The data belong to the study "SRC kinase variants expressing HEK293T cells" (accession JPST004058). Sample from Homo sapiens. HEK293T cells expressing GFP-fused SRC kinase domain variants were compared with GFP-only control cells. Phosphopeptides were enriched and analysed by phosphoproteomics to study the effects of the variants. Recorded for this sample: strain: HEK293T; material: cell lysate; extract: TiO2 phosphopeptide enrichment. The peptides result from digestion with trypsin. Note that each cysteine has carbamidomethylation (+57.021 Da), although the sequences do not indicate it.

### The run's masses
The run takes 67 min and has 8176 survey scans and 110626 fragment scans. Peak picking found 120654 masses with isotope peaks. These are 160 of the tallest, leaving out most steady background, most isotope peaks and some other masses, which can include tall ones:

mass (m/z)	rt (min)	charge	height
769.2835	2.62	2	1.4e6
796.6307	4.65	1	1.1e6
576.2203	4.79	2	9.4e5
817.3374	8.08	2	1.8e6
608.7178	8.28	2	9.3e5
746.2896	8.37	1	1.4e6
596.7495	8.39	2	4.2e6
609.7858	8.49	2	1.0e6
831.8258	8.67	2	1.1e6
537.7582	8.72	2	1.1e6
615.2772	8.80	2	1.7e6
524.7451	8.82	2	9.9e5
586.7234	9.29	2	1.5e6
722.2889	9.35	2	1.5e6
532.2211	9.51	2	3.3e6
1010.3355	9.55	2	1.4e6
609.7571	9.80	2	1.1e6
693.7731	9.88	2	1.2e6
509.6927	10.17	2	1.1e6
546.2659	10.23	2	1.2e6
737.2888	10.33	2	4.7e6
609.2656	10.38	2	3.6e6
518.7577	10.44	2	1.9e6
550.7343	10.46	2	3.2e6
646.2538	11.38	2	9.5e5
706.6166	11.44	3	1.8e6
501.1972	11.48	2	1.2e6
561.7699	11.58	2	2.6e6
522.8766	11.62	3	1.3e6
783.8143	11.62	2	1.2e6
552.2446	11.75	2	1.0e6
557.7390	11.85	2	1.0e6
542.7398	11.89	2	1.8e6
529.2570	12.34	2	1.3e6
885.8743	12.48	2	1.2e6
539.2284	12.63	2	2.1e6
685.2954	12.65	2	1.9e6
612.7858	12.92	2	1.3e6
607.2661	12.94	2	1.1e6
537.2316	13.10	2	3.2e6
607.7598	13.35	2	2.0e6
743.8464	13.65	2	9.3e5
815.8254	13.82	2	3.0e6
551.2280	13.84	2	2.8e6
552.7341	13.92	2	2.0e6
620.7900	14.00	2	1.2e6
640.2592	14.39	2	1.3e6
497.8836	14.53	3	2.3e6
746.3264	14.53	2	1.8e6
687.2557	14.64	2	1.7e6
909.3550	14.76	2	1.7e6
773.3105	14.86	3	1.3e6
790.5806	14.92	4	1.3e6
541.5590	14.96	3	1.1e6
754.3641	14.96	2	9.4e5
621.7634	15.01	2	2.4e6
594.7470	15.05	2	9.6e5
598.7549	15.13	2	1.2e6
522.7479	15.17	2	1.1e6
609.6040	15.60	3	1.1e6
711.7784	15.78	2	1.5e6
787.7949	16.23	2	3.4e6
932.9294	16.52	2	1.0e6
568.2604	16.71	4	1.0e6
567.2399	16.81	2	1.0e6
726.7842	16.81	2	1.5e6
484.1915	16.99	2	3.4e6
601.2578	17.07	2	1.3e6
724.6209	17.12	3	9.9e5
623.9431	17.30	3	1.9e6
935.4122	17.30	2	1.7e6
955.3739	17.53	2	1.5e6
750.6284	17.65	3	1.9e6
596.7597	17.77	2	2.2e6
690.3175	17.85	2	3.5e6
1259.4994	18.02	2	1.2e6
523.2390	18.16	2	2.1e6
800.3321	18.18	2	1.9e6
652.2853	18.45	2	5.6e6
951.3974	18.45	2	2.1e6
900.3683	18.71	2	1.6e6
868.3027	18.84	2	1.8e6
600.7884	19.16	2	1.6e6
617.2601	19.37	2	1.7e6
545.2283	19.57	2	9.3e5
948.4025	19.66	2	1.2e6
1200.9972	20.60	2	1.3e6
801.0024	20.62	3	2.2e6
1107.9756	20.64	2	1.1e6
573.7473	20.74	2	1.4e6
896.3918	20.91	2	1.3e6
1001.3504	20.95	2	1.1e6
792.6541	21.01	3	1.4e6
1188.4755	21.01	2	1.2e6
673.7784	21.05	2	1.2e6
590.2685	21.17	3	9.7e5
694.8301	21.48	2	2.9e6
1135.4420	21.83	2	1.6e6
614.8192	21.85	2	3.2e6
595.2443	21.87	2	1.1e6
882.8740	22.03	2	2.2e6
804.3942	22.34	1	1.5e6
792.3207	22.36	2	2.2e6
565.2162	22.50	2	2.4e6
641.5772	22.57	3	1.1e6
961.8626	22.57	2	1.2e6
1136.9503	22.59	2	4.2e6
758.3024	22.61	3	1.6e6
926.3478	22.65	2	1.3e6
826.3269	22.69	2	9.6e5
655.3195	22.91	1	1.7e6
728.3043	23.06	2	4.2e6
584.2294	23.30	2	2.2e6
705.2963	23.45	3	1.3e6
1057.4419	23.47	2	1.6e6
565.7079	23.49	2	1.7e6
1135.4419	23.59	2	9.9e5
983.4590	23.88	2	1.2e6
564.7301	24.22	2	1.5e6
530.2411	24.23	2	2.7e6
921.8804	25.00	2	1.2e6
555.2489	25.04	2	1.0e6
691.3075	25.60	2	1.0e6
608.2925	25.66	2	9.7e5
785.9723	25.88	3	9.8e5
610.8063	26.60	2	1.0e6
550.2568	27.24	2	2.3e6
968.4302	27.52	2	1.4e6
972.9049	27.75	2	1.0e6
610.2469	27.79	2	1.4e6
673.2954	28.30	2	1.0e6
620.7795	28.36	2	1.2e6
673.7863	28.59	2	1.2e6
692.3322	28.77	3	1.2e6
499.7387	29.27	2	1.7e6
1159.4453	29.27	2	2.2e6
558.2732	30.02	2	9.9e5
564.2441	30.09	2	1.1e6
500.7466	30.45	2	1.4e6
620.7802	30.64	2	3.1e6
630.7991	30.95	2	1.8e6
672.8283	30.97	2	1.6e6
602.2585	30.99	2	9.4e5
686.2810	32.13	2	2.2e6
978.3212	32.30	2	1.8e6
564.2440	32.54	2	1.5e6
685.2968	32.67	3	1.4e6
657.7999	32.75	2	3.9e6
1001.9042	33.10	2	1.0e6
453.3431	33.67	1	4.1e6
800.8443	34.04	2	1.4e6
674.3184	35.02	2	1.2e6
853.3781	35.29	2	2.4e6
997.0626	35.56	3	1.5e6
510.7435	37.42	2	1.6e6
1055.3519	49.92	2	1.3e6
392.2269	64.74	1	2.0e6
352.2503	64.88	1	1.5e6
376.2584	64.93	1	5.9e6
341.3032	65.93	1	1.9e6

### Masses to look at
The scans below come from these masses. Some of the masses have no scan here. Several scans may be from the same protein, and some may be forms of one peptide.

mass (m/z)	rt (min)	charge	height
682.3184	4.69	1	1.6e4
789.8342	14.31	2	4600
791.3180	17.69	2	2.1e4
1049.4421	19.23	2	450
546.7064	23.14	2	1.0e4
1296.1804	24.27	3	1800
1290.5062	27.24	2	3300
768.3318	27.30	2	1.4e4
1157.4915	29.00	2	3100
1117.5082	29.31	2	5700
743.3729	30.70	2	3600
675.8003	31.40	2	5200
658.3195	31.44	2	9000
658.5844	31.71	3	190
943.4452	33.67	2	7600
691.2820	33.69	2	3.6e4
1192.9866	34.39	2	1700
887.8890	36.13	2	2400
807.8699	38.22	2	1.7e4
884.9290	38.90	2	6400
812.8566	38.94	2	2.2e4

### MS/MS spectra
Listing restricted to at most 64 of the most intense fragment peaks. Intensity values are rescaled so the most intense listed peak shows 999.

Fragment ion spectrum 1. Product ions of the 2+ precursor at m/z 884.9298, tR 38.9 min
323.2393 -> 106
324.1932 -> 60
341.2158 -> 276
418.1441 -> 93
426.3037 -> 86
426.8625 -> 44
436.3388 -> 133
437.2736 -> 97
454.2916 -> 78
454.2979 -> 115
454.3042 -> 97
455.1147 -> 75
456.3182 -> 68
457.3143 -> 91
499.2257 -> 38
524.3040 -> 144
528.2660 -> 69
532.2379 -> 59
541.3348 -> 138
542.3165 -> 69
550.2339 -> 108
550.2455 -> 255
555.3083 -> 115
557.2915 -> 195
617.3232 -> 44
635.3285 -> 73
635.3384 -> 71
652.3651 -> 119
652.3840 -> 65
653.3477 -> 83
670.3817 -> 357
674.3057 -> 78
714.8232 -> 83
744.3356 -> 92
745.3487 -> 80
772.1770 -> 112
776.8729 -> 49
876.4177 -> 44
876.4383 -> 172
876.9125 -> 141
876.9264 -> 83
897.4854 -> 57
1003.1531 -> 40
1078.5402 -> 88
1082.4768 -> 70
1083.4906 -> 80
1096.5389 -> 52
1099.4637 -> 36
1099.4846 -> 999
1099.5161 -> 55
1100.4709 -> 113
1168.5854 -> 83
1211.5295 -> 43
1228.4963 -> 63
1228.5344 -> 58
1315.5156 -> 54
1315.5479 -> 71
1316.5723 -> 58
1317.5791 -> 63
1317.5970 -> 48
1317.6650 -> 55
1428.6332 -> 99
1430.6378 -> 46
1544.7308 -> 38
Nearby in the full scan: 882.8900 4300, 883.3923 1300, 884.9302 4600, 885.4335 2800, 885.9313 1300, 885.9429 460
Best match: QVLLSEPEEAAALY[+79.9663]R
Confidence: 99%
Assignments: 418.14 (y2); 744.34 (y6); 1099.48 (y9); 550.25 (y9++); 1228.53 (y10); 1315.55 (y11); 1428.63 (y12); 714.82 (y12++); 341.22 (b3); 454.30 (b4); 541.33 (b5); 670.38 (b6); 1096.54 (b10); 1082.48 (y9-NH3); 324.19 (b3-NH3); 437.27 (b4-NH3); 524.30 (b5-NH3); 652.37 (b6-H2O); 653.35 (b6-NH3); 1078.54 (b10-H2O); 426.30 (a4); 876.42 (precursor-NH3++); 876.93 (precursor-NH3++ 13C)

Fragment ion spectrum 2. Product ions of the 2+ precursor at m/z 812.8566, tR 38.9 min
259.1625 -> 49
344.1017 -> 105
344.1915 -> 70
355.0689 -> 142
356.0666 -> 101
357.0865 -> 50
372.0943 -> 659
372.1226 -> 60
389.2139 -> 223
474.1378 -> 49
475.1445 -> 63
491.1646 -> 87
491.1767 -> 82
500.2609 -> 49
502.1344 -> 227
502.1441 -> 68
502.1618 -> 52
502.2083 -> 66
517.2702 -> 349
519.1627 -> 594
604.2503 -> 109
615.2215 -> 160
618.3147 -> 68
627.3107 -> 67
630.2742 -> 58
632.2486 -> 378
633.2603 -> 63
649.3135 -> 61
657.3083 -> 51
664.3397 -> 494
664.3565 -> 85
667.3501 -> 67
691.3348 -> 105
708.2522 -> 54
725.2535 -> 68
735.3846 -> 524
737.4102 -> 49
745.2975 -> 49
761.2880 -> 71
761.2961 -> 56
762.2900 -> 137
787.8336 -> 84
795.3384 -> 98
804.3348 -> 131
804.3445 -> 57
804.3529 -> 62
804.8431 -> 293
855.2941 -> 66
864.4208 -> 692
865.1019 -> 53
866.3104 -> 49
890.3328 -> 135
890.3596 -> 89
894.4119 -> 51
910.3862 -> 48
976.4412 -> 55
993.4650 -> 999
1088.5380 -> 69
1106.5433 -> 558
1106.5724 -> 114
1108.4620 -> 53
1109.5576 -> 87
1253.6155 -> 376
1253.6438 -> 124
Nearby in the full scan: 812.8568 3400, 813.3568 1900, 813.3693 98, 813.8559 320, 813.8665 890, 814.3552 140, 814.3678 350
Best match: Y[+79.9663]QFIEEAFQNQK
Confidence: 50%
Next best: Y[+79.9663]QFLEEAFQNQK, probability 50%
I/L variants: identical fragment masses.
Assignments (first sequence): 389.21 (y3); 517.27 (y4); 664.34 (y5); 735.38 (y6); 864.42 (y7); 993.47 (y8); 1106.54 (y9); 1253.62 (y10); 627.31 (y10++); 691.33 (y11++); 372.09 (b2); 519.16 (b3); 632.25 (b4); 761.29 (b5); 890.33 (b6); 976.44 (y8-NH3); 1088.54 (y9-H2O); 355.07 (b2-NH3); 502.13 (b3-NH3); 615.22 (b4-NH3); 344.10 (a2); 491.16 (a3); 604.25 (a4); 804.34 (precursor-NH3++)

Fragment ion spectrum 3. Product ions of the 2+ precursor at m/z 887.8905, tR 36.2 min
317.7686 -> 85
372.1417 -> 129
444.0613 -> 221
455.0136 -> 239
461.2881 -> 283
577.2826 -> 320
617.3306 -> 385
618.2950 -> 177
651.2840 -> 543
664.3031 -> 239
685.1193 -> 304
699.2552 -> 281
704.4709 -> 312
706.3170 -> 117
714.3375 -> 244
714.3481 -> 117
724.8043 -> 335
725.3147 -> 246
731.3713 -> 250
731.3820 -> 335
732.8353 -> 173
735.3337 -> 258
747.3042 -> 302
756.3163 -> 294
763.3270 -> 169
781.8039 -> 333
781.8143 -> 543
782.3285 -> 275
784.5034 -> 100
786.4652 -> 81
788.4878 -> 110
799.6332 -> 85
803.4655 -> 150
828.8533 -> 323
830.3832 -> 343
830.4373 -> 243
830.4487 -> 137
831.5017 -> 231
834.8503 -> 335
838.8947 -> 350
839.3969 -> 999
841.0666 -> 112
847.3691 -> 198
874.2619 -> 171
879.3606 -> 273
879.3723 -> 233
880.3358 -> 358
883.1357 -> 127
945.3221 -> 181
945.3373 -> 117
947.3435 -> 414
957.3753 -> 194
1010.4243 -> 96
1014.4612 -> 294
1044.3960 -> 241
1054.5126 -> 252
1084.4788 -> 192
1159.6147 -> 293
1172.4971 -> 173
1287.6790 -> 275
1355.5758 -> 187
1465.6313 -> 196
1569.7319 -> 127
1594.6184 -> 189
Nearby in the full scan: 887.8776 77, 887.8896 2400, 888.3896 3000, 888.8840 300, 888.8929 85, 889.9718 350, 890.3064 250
Best match: VIFQENVSDENS[+79.9663]WK
Confidence: 65%
Next best: VIFQENVS[+79.9663]DENSWK, probability 20%
Positional isomers that this scan does not fully resolve.
Assignments (first sequence): 945.34 (y7); 1044.40 (y8); 781.81 (y12++); 617.33 (b5); 731.37 (b6); 830.44 (b7); 847.37 (y7-H3PO4); 732.84 (y12-H3PO4++); 714.35 (b6-NH3); 838.89 (precursor-H3PO4++); 879.37 (precursor-NH3++)

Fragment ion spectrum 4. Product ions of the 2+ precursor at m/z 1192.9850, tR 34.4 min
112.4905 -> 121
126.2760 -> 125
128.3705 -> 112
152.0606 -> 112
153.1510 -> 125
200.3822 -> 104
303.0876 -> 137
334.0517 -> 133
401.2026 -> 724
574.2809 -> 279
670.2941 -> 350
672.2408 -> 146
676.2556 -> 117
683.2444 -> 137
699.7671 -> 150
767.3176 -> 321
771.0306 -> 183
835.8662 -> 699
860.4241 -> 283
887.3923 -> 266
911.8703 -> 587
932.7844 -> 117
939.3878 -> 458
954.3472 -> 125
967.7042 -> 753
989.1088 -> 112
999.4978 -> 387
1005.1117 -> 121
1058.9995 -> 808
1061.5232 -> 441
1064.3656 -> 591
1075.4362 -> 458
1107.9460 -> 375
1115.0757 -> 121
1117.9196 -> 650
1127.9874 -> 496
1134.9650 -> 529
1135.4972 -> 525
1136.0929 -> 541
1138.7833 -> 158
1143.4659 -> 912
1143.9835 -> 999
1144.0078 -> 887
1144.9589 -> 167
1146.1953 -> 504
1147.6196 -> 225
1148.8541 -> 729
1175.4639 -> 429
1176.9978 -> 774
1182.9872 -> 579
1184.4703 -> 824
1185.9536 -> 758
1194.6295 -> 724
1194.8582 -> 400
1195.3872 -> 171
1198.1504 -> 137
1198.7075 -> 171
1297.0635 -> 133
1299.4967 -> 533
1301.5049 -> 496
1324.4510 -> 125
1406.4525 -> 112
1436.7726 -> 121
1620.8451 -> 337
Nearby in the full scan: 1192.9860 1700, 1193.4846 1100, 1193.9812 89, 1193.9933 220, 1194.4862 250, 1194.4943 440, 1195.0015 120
Best match: SALEAESESLDS[+79.9663]FTADSDSTSR
Confidence: 25%
Next best: SALEAESES[+79.9663]LDSFTADSDSTSR, probability 15%; SALEAES[+79.9663]ESLDSFTADSDSTSR, probability 15%
Positional isomers that this scan does not fully resolve.
Assignments (first sequence): 767.32 (y7); 939.39 (y9); 401.20 (b4); 1299.50 (b12); 670.29 (b7-H2O); 1144.01 (precursor-H3PO4++); 1184.47 (precursor-NH3++)

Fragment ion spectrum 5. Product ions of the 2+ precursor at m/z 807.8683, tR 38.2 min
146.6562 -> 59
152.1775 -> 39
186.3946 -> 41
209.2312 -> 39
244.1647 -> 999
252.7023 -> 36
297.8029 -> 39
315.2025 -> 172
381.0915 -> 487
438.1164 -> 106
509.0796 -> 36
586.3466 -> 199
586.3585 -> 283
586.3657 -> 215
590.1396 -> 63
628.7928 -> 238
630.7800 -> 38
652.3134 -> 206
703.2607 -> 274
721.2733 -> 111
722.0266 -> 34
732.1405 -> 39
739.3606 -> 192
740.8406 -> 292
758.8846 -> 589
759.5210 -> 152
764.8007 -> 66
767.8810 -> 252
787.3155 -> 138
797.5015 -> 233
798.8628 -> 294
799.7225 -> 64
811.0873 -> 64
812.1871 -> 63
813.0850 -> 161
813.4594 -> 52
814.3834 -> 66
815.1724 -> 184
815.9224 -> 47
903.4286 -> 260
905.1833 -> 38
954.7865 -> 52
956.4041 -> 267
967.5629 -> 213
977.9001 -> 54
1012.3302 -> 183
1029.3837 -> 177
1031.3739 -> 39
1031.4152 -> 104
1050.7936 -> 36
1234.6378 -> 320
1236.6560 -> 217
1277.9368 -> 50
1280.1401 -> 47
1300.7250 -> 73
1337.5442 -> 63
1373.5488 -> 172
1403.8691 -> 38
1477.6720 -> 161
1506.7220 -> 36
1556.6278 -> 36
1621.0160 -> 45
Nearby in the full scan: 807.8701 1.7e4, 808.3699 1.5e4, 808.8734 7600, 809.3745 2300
Best match: HY[+79.9663]GITS[+79.9663]PISLAAPK
Confidence: 75%
Next best: HY[+79.9663]GIT[+79.9663]SPISLAAPK, probability 20%
Positional isomers that this scan does not fully resolve.
Assignments (first sequence): 244.16 (y2); 315.20 (y3); 586.36 (y6); 1234.64 (y12); 1477.67 (y13); 381.09 (b2); 438.12 (b3); 1029.38 (b8); 721.27 (b6-H3PO4); 758.88 (precursor-H3PO4++); 798.86 (precursor-H2O++)

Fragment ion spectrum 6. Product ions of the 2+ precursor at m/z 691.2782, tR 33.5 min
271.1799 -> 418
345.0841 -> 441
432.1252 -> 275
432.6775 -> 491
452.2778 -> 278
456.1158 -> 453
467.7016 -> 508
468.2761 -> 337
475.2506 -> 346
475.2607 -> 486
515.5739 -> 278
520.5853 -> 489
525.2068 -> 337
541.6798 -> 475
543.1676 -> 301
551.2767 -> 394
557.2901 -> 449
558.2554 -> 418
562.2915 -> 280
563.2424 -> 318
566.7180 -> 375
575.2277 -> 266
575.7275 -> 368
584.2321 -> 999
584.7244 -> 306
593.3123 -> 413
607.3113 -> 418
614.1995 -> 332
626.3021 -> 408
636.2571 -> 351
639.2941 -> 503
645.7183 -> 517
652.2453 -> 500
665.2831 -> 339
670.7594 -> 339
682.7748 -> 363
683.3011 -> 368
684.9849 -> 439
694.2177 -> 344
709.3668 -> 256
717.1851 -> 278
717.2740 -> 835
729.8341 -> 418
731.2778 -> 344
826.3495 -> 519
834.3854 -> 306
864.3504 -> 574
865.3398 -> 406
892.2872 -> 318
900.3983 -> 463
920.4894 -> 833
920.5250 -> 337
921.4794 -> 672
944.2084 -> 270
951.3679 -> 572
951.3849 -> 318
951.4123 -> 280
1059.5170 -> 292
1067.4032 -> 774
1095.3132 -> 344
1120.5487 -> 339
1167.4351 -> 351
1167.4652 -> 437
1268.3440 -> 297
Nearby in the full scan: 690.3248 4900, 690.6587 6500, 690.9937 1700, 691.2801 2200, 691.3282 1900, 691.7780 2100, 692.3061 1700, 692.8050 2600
Best match: DVTDSFY[+79.9663]PAMR
Confidence: 90%
Assignments: 717.27 (y5); 864.35 (y6); 432.68 (y6++); 951.38 (y7); 1167.47 (y9); 584.23 (y9++); 665.28 (b6); 575.23 (y9-H2O++); 575.73 (y9-NH3++); 682.77 (precursor-NH3++)

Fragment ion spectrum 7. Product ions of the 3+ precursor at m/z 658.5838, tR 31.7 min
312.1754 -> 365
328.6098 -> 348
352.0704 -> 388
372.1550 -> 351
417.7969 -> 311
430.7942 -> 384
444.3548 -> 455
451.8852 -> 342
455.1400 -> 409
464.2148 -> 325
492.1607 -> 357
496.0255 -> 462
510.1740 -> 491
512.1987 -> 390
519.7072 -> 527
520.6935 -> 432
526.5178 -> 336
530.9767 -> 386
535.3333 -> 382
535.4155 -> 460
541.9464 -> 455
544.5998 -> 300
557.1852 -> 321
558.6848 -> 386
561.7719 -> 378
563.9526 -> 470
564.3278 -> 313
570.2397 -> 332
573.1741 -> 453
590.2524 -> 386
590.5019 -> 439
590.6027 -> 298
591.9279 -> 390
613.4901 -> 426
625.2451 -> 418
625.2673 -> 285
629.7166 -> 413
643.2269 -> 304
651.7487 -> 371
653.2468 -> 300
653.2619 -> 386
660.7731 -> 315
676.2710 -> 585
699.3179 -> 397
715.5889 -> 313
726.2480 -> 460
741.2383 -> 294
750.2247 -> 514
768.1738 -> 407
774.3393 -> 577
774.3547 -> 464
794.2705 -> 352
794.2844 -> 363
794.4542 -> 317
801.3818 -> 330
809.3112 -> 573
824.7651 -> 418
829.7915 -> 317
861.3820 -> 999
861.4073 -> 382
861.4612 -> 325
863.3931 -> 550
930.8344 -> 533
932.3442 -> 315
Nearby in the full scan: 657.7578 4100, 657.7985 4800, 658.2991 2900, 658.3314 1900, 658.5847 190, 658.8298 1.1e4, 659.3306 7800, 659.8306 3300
Best match: LY[+79.9663]CHAPCMSGY[+79.9663]LVDK
Confidence: 90%
Assignments: 774.34 (y6); 861.38 (y7); 625.25 (y10++); 660.77 (y11++); 809.31 (y13++); 930.83 (y14++); 557.19 (b8++); 699.32 (y5-H2O)

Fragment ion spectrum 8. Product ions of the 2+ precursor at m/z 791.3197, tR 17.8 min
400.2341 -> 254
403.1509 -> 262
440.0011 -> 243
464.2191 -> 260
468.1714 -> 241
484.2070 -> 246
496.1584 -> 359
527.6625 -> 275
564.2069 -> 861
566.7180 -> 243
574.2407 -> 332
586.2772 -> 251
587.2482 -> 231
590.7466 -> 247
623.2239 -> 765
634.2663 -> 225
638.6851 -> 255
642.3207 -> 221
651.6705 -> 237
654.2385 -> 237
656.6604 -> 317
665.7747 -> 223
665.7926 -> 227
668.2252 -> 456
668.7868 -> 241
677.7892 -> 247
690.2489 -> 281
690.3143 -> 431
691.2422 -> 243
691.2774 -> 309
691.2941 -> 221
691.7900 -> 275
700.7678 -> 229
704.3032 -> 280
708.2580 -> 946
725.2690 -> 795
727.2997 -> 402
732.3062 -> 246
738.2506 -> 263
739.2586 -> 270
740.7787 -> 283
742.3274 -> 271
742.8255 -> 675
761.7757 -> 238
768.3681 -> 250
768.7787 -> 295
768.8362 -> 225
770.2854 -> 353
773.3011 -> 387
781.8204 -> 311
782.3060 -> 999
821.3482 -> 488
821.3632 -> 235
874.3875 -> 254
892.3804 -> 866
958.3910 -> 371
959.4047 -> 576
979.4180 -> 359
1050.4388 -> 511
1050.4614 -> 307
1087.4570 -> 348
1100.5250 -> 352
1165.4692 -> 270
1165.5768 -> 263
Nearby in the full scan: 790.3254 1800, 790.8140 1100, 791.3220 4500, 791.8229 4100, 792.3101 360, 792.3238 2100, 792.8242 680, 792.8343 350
Best match: EASEDASALGSSSY[+79.9663]K
Confidence: 99%
Assignments: 564.21 (y4); 708.26 (y6); 821.35 (y7); 892.38 (y8); 979.42 (y9); 1050.46 (y10); 1165.47 (y11); 691.28 (y13++); 690.25 (b7); 874.39 (b9); 691.24 (y6-NH3); 574.24 (y11-H2O++); 1087.46 (b12-H2O); 742.33 (precursor-H3PO4++); 782.31 (precursor-H2O++)

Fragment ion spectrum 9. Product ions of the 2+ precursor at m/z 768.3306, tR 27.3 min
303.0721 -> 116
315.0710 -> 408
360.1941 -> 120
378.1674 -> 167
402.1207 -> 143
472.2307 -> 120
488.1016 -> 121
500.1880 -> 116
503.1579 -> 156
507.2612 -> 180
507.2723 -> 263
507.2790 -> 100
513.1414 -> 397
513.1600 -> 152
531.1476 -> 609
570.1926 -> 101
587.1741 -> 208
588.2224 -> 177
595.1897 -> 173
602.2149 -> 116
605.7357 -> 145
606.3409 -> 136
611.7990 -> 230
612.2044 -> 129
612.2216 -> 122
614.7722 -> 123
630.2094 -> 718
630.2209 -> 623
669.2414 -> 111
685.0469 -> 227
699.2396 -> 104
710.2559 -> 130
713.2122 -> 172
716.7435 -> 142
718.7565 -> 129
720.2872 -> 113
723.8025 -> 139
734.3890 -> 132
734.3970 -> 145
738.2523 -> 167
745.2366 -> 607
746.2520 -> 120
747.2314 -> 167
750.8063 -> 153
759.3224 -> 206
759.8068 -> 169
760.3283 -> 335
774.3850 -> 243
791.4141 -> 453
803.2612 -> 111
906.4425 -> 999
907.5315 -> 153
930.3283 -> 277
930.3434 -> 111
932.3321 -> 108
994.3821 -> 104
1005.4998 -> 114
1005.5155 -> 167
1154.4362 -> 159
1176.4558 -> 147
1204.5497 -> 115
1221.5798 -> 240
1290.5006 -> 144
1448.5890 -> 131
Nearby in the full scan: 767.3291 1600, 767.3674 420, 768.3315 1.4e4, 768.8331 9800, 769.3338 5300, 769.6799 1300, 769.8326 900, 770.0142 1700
Best match: AY[+79.9663]SEVDGQVFQGR
Confidence: 99%
Assignments: 360.19 (y3); 507.27 (y4); 606.34 (y5); 734.40 (y6); 791.41 (y7); 906.44 (y8); 1005.52 (y9); 1221.58 (y11); 315.07 (b2); 531.15 (b4); 630.22 (b5); 745.24 (b6); 930.33 (b8); 1176.46 (b10); 774.39 (y7-NH3); 1204.55 (y11-NH3); 723.80 (y12-H2O++); 513.14 (b4-H2O); 612.20 (b5-H2O); 759.32 (precursor-H2O++); 759.81 (precursor-NH3++)

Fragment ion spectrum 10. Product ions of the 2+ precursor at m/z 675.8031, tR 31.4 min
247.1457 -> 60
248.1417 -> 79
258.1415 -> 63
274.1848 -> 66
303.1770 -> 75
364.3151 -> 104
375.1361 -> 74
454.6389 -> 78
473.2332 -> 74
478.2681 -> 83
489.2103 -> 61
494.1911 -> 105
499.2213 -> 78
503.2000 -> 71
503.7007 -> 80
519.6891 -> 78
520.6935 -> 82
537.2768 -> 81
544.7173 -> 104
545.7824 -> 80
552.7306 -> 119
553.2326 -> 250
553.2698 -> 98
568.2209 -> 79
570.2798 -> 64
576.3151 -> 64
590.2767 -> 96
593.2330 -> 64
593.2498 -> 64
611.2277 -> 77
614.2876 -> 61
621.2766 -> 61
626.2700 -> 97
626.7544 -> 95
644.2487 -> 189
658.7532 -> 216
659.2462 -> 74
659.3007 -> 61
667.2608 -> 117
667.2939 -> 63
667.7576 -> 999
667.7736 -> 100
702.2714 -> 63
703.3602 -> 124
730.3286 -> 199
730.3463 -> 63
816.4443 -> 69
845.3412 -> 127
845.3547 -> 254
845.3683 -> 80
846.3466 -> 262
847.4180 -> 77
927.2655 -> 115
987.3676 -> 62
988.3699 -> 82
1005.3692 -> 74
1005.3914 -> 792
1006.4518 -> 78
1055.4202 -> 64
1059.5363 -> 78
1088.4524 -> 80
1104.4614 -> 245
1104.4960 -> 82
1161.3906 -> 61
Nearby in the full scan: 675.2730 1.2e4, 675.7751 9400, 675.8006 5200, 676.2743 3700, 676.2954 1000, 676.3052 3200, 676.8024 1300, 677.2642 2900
Best match: VFVCDAY[+79.9663]LQR
Confidence: 99%
Assignments: 303.18 (y2); 659.30 (y4); 730.33 (y5); 845.35 (y6); 1005.39 (y7); 503.20 (y7++); 1104.46 (y8); 552.73 (y8++); 626.27 (y9++); 247.15 (b2); 621.28 (b5); 987.37 (y7-H2O); 988.37 (y7-NH3); 494.19 (y7-H2O++); 667.29 (precursor-NH3++); 375.14 (int VCD); 503.70 (y7++ 13C)

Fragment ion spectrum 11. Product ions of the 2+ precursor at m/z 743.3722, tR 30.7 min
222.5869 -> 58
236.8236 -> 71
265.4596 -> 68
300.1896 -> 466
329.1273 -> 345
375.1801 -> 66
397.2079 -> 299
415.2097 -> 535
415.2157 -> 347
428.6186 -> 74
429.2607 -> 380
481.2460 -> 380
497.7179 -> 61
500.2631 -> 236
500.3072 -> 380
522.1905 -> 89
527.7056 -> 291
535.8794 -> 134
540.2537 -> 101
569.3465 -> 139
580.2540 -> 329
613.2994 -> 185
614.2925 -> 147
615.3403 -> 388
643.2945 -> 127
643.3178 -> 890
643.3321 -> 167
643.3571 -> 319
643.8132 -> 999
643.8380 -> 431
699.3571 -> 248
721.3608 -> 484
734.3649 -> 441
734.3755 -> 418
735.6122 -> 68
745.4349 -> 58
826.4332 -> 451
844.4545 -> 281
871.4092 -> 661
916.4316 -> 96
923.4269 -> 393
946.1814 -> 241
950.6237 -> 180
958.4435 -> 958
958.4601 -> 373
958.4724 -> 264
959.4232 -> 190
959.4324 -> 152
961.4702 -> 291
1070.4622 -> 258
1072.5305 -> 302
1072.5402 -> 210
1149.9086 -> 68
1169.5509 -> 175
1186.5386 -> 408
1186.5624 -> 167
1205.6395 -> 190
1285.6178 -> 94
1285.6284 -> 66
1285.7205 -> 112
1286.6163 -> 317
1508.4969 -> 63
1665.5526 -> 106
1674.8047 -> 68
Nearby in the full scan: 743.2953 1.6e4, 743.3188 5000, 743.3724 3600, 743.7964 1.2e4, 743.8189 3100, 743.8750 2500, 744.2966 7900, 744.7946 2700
Best match: TVVDLSEVY[+79.9663]KPR
Confidence: 99%
Assignments: 643.29 (y4); 871.41 (y6); 958.44 (y7); 1186.54 (y9); 1285.62 (y10); 643.32 (y10++); 300.19 (b3); 415.22 (b4); 615.34 (b6); 397.21 (b4-H2O); 734.36 (precursor-H2O++)

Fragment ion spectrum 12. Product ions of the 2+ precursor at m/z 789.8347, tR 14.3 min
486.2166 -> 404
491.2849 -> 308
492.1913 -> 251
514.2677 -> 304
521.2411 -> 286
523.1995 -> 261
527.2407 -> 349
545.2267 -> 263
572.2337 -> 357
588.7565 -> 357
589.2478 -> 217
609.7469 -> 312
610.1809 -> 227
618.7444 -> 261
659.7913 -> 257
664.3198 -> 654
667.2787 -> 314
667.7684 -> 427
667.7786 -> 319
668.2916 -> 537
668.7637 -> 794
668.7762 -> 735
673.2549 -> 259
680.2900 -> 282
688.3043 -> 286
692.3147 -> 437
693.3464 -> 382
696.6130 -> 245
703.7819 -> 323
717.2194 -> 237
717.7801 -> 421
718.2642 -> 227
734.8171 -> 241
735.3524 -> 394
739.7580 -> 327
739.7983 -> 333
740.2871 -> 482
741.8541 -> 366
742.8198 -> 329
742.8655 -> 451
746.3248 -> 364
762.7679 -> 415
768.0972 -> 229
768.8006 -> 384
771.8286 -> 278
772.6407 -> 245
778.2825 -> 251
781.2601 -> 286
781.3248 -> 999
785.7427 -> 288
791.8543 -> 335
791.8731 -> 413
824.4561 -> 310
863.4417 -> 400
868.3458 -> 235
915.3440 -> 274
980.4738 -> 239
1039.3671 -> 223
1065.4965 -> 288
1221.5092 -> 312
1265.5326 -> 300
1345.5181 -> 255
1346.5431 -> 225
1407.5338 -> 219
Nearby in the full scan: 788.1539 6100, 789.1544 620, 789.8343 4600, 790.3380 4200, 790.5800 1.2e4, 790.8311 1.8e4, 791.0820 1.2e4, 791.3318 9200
Best match: LEDY[+79.9663]DKAETEASK
Confidence: 99%
Assignments: 664.32 (y6); 735.35 (y7); 863.44 (y8); 1221.51 (y10); 668.76 (y11++); 915.34 (b7); 1345.52 (b11); 673.25 (b11++); 781.32 (precursor-NH3++)

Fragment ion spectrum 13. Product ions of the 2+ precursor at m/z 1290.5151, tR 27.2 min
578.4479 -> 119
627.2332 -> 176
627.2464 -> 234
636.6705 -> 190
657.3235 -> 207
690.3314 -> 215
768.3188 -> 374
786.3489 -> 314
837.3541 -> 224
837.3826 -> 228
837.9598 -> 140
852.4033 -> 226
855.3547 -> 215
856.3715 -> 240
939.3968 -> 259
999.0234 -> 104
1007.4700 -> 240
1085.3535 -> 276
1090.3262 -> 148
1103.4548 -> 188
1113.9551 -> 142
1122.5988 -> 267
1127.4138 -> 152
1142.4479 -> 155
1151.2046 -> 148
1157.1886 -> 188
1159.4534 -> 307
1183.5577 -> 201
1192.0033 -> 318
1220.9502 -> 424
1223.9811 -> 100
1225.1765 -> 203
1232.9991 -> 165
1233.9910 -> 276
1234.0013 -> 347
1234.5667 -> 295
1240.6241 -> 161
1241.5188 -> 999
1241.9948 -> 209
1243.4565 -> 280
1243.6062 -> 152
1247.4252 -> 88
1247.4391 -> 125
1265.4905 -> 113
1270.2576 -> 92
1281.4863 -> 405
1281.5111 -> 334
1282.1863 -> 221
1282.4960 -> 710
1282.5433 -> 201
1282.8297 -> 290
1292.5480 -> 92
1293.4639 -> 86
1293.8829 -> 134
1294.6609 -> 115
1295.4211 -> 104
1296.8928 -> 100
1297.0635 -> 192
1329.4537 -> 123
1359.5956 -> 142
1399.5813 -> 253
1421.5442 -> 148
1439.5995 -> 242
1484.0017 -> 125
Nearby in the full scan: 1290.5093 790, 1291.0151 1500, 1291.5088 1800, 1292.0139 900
Best match: QGADREES[+79.9663]PMTGVCVQQS[+79.9663]PVASS
Confidence: 45%
Next best: QGADREES[+79.9663]PMTGVCVQQSPVAS[+79.9663]S, probability 25%; QGADREES[+79.9663]PMTGVCVQQSPVASS[+79.9663], probability 15%
Positional isomers that this scan does not fully resolve.
Assignments (first sequence): 627.23 (y6); 1142.45 (y10); 1241.52 (y11); 1399.58 (y13); 786.35 (b7); 1282.50 (b11); 657.32 (y7-H3PO4); 768.32 (b7-H2O); 855.35 (b8-H3PO4); 1421.54 (b13-NH3); 1281.51 (precursor-H2O++)

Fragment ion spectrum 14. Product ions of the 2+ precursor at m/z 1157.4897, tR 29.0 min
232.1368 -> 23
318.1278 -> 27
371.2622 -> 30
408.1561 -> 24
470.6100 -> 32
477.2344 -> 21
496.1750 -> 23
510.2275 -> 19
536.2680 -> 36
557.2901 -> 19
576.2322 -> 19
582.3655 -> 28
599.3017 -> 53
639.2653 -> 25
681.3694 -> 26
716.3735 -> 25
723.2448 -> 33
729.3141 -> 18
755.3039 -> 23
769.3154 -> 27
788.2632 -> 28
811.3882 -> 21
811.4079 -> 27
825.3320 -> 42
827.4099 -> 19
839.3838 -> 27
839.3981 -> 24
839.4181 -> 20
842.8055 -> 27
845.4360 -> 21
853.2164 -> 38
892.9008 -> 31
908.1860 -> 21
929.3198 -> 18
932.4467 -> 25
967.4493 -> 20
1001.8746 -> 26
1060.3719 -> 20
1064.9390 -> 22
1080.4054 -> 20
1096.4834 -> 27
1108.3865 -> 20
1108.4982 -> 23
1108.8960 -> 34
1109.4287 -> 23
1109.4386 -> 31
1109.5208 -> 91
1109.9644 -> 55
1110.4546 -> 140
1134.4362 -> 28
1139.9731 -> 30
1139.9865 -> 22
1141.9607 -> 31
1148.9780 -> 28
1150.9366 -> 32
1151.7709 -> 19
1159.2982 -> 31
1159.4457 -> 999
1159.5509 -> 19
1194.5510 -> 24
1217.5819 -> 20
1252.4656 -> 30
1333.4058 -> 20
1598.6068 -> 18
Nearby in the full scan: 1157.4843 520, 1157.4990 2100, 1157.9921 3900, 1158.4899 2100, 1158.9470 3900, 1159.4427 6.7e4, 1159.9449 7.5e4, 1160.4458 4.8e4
Best match: VSITSEVESTSNS[+79.9663]PSSSS[+79.9663]LQK
Confidence: 30%
Next best: VSITSEVESTSNS[+79.9663]PSSS[+79.9663]SLQK, probability 20%; VSITSEVESTSNS[+79.9663]PSS[+79.9663]SSLQK, probability 15%; VSITSEVESTSNSPS[+79.9663]SSS[+79.9663]LQK, probability 5%
Positional isomers that this scan does not fully resolve.
Assignments (first sequence): 729.31 (y6); 1080.41 (y9); 1598.61 (y14); 716.37 (b7); 845.44 (b8); 932.45 (b9); 1096.48 (y10-H3PO4); 599.30 (b6-H2O); 827.41 (b8-H2O); 1108.50 (precursor-H3PO4++); 1148.98 (precursor-NH3++)

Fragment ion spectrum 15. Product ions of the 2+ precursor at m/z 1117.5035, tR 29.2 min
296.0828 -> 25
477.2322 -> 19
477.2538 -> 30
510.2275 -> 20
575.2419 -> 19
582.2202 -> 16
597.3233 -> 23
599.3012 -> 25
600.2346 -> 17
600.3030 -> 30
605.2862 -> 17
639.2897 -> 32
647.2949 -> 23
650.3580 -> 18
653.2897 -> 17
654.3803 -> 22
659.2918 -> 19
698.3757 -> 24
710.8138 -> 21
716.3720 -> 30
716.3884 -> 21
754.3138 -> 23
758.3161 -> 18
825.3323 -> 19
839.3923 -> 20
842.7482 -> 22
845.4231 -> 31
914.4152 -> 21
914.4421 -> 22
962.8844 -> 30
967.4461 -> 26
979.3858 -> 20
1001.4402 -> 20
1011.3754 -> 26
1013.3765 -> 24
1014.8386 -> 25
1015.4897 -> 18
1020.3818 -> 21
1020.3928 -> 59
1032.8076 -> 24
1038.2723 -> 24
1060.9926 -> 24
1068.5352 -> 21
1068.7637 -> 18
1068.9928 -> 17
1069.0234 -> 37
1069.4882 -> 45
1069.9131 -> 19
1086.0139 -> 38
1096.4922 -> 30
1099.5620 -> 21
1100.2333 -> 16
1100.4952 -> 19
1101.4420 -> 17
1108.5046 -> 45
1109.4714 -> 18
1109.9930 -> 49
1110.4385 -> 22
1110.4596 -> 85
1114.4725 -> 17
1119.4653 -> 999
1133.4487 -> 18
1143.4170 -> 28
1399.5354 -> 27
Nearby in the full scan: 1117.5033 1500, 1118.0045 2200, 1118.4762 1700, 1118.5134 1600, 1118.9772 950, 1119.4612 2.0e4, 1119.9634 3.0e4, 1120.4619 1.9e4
Best match: VSITSEVESTSNS[+79.9663]PSSSSLQK
Confidence: 15%
Next best: VSITSEVESTSNSPSSSS[+79.9663]LQK, probability 15%; VSITSEVESTSNSPSSS[+79.9663]SLQK, probability 10%; VSITSEVESTSNSPSS[+79.9663]SSLQK, probability 10%
Positional isomers that this scan does not fully resolve.
Assignments (first sequence): 1114.47 (y10); 716.39 (b7); 845.42 (b8); 599.30 (b6-H2O); 698.38 (b7-H2O); 914.44 (b9-H2O); 1015.49 (b10-H2O); 1068.54 (precursor-H3PO4++); 1108.50 (precursor-H2O++)

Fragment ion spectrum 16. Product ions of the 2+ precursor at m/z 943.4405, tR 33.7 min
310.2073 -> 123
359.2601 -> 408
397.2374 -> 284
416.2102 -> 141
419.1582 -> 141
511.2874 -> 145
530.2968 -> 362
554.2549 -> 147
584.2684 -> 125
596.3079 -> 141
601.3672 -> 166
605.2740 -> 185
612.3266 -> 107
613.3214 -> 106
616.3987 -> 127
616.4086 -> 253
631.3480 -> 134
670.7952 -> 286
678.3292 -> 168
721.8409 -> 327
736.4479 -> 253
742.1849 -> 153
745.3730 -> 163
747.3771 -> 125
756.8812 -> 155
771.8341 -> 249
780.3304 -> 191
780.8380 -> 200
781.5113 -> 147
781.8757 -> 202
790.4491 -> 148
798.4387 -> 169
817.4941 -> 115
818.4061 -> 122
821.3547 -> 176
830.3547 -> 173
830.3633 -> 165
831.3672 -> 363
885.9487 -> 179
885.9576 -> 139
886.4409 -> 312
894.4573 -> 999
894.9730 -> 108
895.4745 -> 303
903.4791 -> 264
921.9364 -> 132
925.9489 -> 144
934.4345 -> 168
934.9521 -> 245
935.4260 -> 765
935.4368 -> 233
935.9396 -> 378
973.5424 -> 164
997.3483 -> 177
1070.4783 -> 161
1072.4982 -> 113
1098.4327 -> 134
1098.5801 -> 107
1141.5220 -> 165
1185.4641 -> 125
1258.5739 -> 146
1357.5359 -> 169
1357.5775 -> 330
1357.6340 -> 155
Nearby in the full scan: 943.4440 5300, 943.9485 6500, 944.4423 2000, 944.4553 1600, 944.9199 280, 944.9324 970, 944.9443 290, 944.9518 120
Best match: LITSNTDAS[+79.9663]DGDSVALVK
Confidence: 98%
Assignments: 359.26 (y3); 616.40 (y6); 903.48 (y9); 1070.48 (y10); 1141.52 (y11); 1357.58 (y13); 830.36 (y16++); 745.37 (b7); 1098.43 (b10); 1357.54 (b13); 886.44 (y9-NH3); 670.80 (y13-NH3++); 821.35 (y16-H2O++); 310.21 (b3-H2O); 397.24 (b4-H2O); 511.29 (b5-H2O); 612.33 (b6-H2O); 613.32 (b6-NH3); 894.46 (precursor-H3PO4++); 934.43 (precursor-H2O++)

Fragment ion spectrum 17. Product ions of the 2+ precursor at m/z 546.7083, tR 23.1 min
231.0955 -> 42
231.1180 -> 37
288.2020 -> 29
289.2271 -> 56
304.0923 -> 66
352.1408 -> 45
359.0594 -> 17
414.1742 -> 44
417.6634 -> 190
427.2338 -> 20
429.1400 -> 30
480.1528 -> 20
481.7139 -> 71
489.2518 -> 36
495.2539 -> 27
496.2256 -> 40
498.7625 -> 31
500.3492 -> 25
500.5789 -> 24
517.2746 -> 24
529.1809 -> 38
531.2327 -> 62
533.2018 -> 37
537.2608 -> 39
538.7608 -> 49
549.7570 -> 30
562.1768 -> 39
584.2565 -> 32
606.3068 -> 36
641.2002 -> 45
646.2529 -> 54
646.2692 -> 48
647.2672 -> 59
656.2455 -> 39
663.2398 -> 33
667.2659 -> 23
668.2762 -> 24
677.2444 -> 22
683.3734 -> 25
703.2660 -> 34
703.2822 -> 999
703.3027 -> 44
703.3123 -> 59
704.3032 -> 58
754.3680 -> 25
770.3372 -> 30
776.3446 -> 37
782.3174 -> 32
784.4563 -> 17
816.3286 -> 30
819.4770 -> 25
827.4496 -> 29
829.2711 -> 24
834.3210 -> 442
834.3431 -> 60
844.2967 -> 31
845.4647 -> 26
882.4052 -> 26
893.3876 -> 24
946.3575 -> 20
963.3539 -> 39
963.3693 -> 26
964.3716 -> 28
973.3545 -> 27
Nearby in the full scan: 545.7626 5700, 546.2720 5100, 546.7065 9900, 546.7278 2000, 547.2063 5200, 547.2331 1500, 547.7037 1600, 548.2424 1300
Best match: EEMGDY[+79.9663]IR
Confidence: 99%
Assignments: 288.20 (y2); 531.23 (y3); 646.25 (y4); 703.28 (y5); 352.14 (y5++); 834.32 (y6); 417.66 (y6++); 963.37 (y7); 562.18 (b5); 429.14 (b4-H2O); 231.10 (a2); 964.37 (y7 13C)

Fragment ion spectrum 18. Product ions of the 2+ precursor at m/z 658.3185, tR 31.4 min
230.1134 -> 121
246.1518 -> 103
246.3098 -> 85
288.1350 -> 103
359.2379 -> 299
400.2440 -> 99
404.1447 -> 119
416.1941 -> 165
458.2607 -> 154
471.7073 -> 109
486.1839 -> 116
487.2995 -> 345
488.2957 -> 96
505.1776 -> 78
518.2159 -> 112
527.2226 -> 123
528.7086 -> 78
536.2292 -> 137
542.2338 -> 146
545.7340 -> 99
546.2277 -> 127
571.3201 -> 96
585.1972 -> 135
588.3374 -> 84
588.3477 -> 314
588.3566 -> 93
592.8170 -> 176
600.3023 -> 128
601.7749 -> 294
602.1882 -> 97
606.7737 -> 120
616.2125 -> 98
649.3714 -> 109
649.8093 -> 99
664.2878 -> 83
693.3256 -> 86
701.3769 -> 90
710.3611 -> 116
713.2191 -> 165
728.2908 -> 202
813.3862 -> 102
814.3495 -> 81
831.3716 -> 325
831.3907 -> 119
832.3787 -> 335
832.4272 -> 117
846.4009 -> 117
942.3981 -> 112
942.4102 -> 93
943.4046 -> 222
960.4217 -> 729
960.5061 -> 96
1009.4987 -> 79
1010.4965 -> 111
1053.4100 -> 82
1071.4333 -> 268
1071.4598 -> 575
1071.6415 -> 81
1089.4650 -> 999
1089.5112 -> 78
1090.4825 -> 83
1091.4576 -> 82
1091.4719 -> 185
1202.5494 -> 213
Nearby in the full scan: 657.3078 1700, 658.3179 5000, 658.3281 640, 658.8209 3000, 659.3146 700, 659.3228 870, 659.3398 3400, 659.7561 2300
Best match: LLEEY[+79.9663]TQLAR
Confidence: 99%
Assignments: 359.24 (y3); 487.30 (y4); 588.35 (y5); 831.37 (y6); 416.19 (y6++); 960.42 (y7); 1089.47 (y8); 1202.55 (y9); 601.77 (y9++); 728.29 (b5); 571.32 (y5-NH3); 814.35 (y6-NH3); 942.41 (y7-H2O); 943.40 (y7-NH3); 471.71 (y7-H2O++); 1071.46 (y8-H2O); 536.23 (y8-H2O++); 649.81 (precursor-NH3++); 230.11 (int TQ); 602.19 (int EY[+79.9663]TQ); 832.38 (y6 13C)

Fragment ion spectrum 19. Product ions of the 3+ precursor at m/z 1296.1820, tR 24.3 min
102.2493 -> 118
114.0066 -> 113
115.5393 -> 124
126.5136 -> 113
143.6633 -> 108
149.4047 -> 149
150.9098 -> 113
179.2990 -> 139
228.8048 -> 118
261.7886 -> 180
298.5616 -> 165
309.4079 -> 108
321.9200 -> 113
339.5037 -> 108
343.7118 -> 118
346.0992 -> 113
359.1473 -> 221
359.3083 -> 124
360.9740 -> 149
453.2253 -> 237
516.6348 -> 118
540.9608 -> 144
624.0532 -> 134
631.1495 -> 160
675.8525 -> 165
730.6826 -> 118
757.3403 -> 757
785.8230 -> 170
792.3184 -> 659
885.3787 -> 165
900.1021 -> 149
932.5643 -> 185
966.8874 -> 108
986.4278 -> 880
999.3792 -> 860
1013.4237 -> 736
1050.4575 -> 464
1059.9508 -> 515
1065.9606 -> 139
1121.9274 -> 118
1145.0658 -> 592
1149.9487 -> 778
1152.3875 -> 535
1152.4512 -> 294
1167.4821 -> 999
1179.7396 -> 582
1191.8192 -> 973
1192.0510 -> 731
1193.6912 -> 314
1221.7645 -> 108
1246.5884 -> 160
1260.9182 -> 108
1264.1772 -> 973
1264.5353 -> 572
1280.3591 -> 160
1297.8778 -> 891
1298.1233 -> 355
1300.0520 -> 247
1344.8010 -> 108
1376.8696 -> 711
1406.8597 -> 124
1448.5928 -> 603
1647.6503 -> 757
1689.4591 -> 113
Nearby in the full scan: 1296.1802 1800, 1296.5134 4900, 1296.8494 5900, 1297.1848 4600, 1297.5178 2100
Best match: ASNVSSDGGTEPSALVDDNGSEEDFSYEDLCQAS[+79.9663]PR at M+1
Confidence: 25%
Next best: ASNVSSDGGTEPSALVDDNGSEEDFSY[+79.9663]EDLCQASPR at M+1, probability 15%; ASN[+0.9840]VSSDGGTEPSALVDDNGSEEDFS[+79.9663]YEDLCQASPR, probability 10%
Assignments (first sequence): 1149.95 (y19++); 1264.54 (y22-H3PO4++); 1300.05 (y23-H3PO4++)

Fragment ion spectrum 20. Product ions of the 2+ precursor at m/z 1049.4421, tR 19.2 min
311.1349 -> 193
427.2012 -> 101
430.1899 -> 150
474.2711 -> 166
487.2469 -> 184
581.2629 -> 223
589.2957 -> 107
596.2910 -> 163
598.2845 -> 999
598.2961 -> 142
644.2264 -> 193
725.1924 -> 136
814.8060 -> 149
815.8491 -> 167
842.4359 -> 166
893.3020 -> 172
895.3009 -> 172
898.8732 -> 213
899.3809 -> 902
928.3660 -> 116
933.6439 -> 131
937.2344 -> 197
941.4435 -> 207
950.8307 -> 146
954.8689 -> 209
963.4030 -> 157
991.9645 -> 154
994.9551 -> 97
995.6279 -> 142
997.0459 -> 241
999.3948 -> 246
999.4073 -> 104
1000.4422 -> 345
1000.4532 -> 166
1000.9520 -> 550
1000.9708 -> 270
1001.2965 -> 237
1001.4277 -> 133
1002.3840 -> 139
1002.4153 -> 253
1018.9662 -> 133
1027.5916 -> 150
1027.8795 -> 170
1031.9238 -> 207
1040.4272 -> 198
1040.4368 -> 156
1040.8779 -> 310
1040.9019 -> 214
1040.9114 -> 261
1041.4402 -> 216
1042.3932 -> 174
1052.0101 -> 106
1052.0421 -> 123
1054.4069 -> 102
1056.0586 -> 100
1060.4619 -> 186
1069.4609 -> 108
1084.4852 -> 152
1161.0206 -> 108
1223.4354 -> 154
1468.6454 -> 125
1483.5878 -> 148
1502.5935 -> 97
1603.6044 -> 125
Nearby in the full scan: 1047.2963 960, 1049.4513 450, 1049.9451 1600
Best match: TAEPAQPSSASGS[+79.9663]GNSDDAIR
Confidence: 35%
Next best: TAEPAQPSSASGSGNS[+79.9663]DDAIR, probability 30%; TAEPAQPSSAS[+79.9663]GSGNSDDAIR, probability 20%
Positional isomers that this scan does not fully resolve.
Assignments (first sequence): 474.27 (y4); 589.30 (y5); 898.87 (y18++); 963.40 (y19++); 598.28 (b6); 1084.49 (b12); 1060.46 (y11-H3PO4); 1483.59 (y15-NH3); 954.87 (y19-NH3++); 581.26 (b6-NH3); 1000.45 (precursor-H3PO4++); 1040.44 (precursor-H2O++); 1040.91 (precursor-NH3++)

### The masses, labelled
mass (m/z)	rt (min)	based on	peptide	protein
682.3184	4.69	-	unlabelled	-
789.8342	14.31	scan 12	LEDY[+79.9663]DKAETEASK	UNC45A
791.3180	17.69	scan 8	EASEDASALGSSSY[+79.9663]K	RBM19
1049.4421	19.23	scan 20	TAEPAQPSSASGS[+79.9663]GNSDDAIR (site uncertain)	CUX1
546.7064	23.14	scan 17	EEMGDY[+79.9663]IR	CCDC93
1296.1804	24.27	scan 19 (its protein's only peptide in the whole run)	ASNVSSDGGTEPSALVDDNGSEEDFSYEDLCQAS[+79.9663]PR at M+1 (only a guess)	SPATA13 (or a close relative), if the peptide is right (rests on one peptide)
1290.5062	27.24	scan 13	QGADREES[+79.9663]PMTGVCVQQS[+79.9663]PVASS (site uncertain)	DYRK1A
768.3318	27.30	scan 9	AY[+79.9663]SEVDGQVFQGR	RBM19
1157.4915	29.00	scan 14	VSITSEVESTSNS[+79.9663]PSSSS[+79.9663]LQK (only a guess)	ATP7A, if the peptide is right
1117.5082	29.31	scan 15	VSITSEVESTSNS[+79.9663]PSSSSLQK (only a guess)	ATP7A, if the peptide is right
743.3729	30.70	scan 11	TVVDLSEVY[+79.9663]KPR	CCDC93
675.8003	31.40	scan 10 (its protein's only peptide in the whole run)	VFVCDAY[+79.9663]LQR	ZNF628 (rests on one peptide)
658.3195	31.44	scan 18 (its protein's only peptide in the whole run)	LLEEY[+79.9663]TQLAR	NIT1 (rests on one peptide)
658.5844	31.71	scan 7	LY[+79.9663]CHAPCMSGY[+79.9663]LVDK	LENG8
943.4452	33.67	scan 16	LITSNTDAS[+79.9663]DGDSVALVK	GOLGB1
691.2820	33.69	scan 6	DVTDSFY[+79.9663]PAMR	LIG4
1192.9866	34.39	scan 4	SALEAESESLDS[+79.9663]FTADSDSTSR (only a guess)	SYTL4, if the peptide is right
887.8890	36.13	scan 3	VIFQENVSDENS[+79.9663]WK (site uncertain)	NFAT5
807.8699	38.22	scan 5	HY[+79.9663]GITS[+79.9663]PISLAAPK (site uncertain)	PAPOLA
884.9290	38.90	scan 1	QVLLSEPEEAAALY[+79.9663]R	APEH
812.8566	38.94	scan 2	Y[+79.9663]QFIEEAFQNQK (I or L uncertain)	TRIM33 (or a close relative)

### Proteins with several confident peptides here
- Scans 8 and 9: 2 peptides of Probable RNA-binding protein 19 (RBM19, Q9Y4C8). These scans cover residues 459-471 and 483-497 of its 960 residues.
- Scans 11 and 17: 2 peptides of Coiled-coil domain-containing protein 93 (CCDC93, Q567U6). These scans cover residues 132-139 and 168-179 of its 631 residues.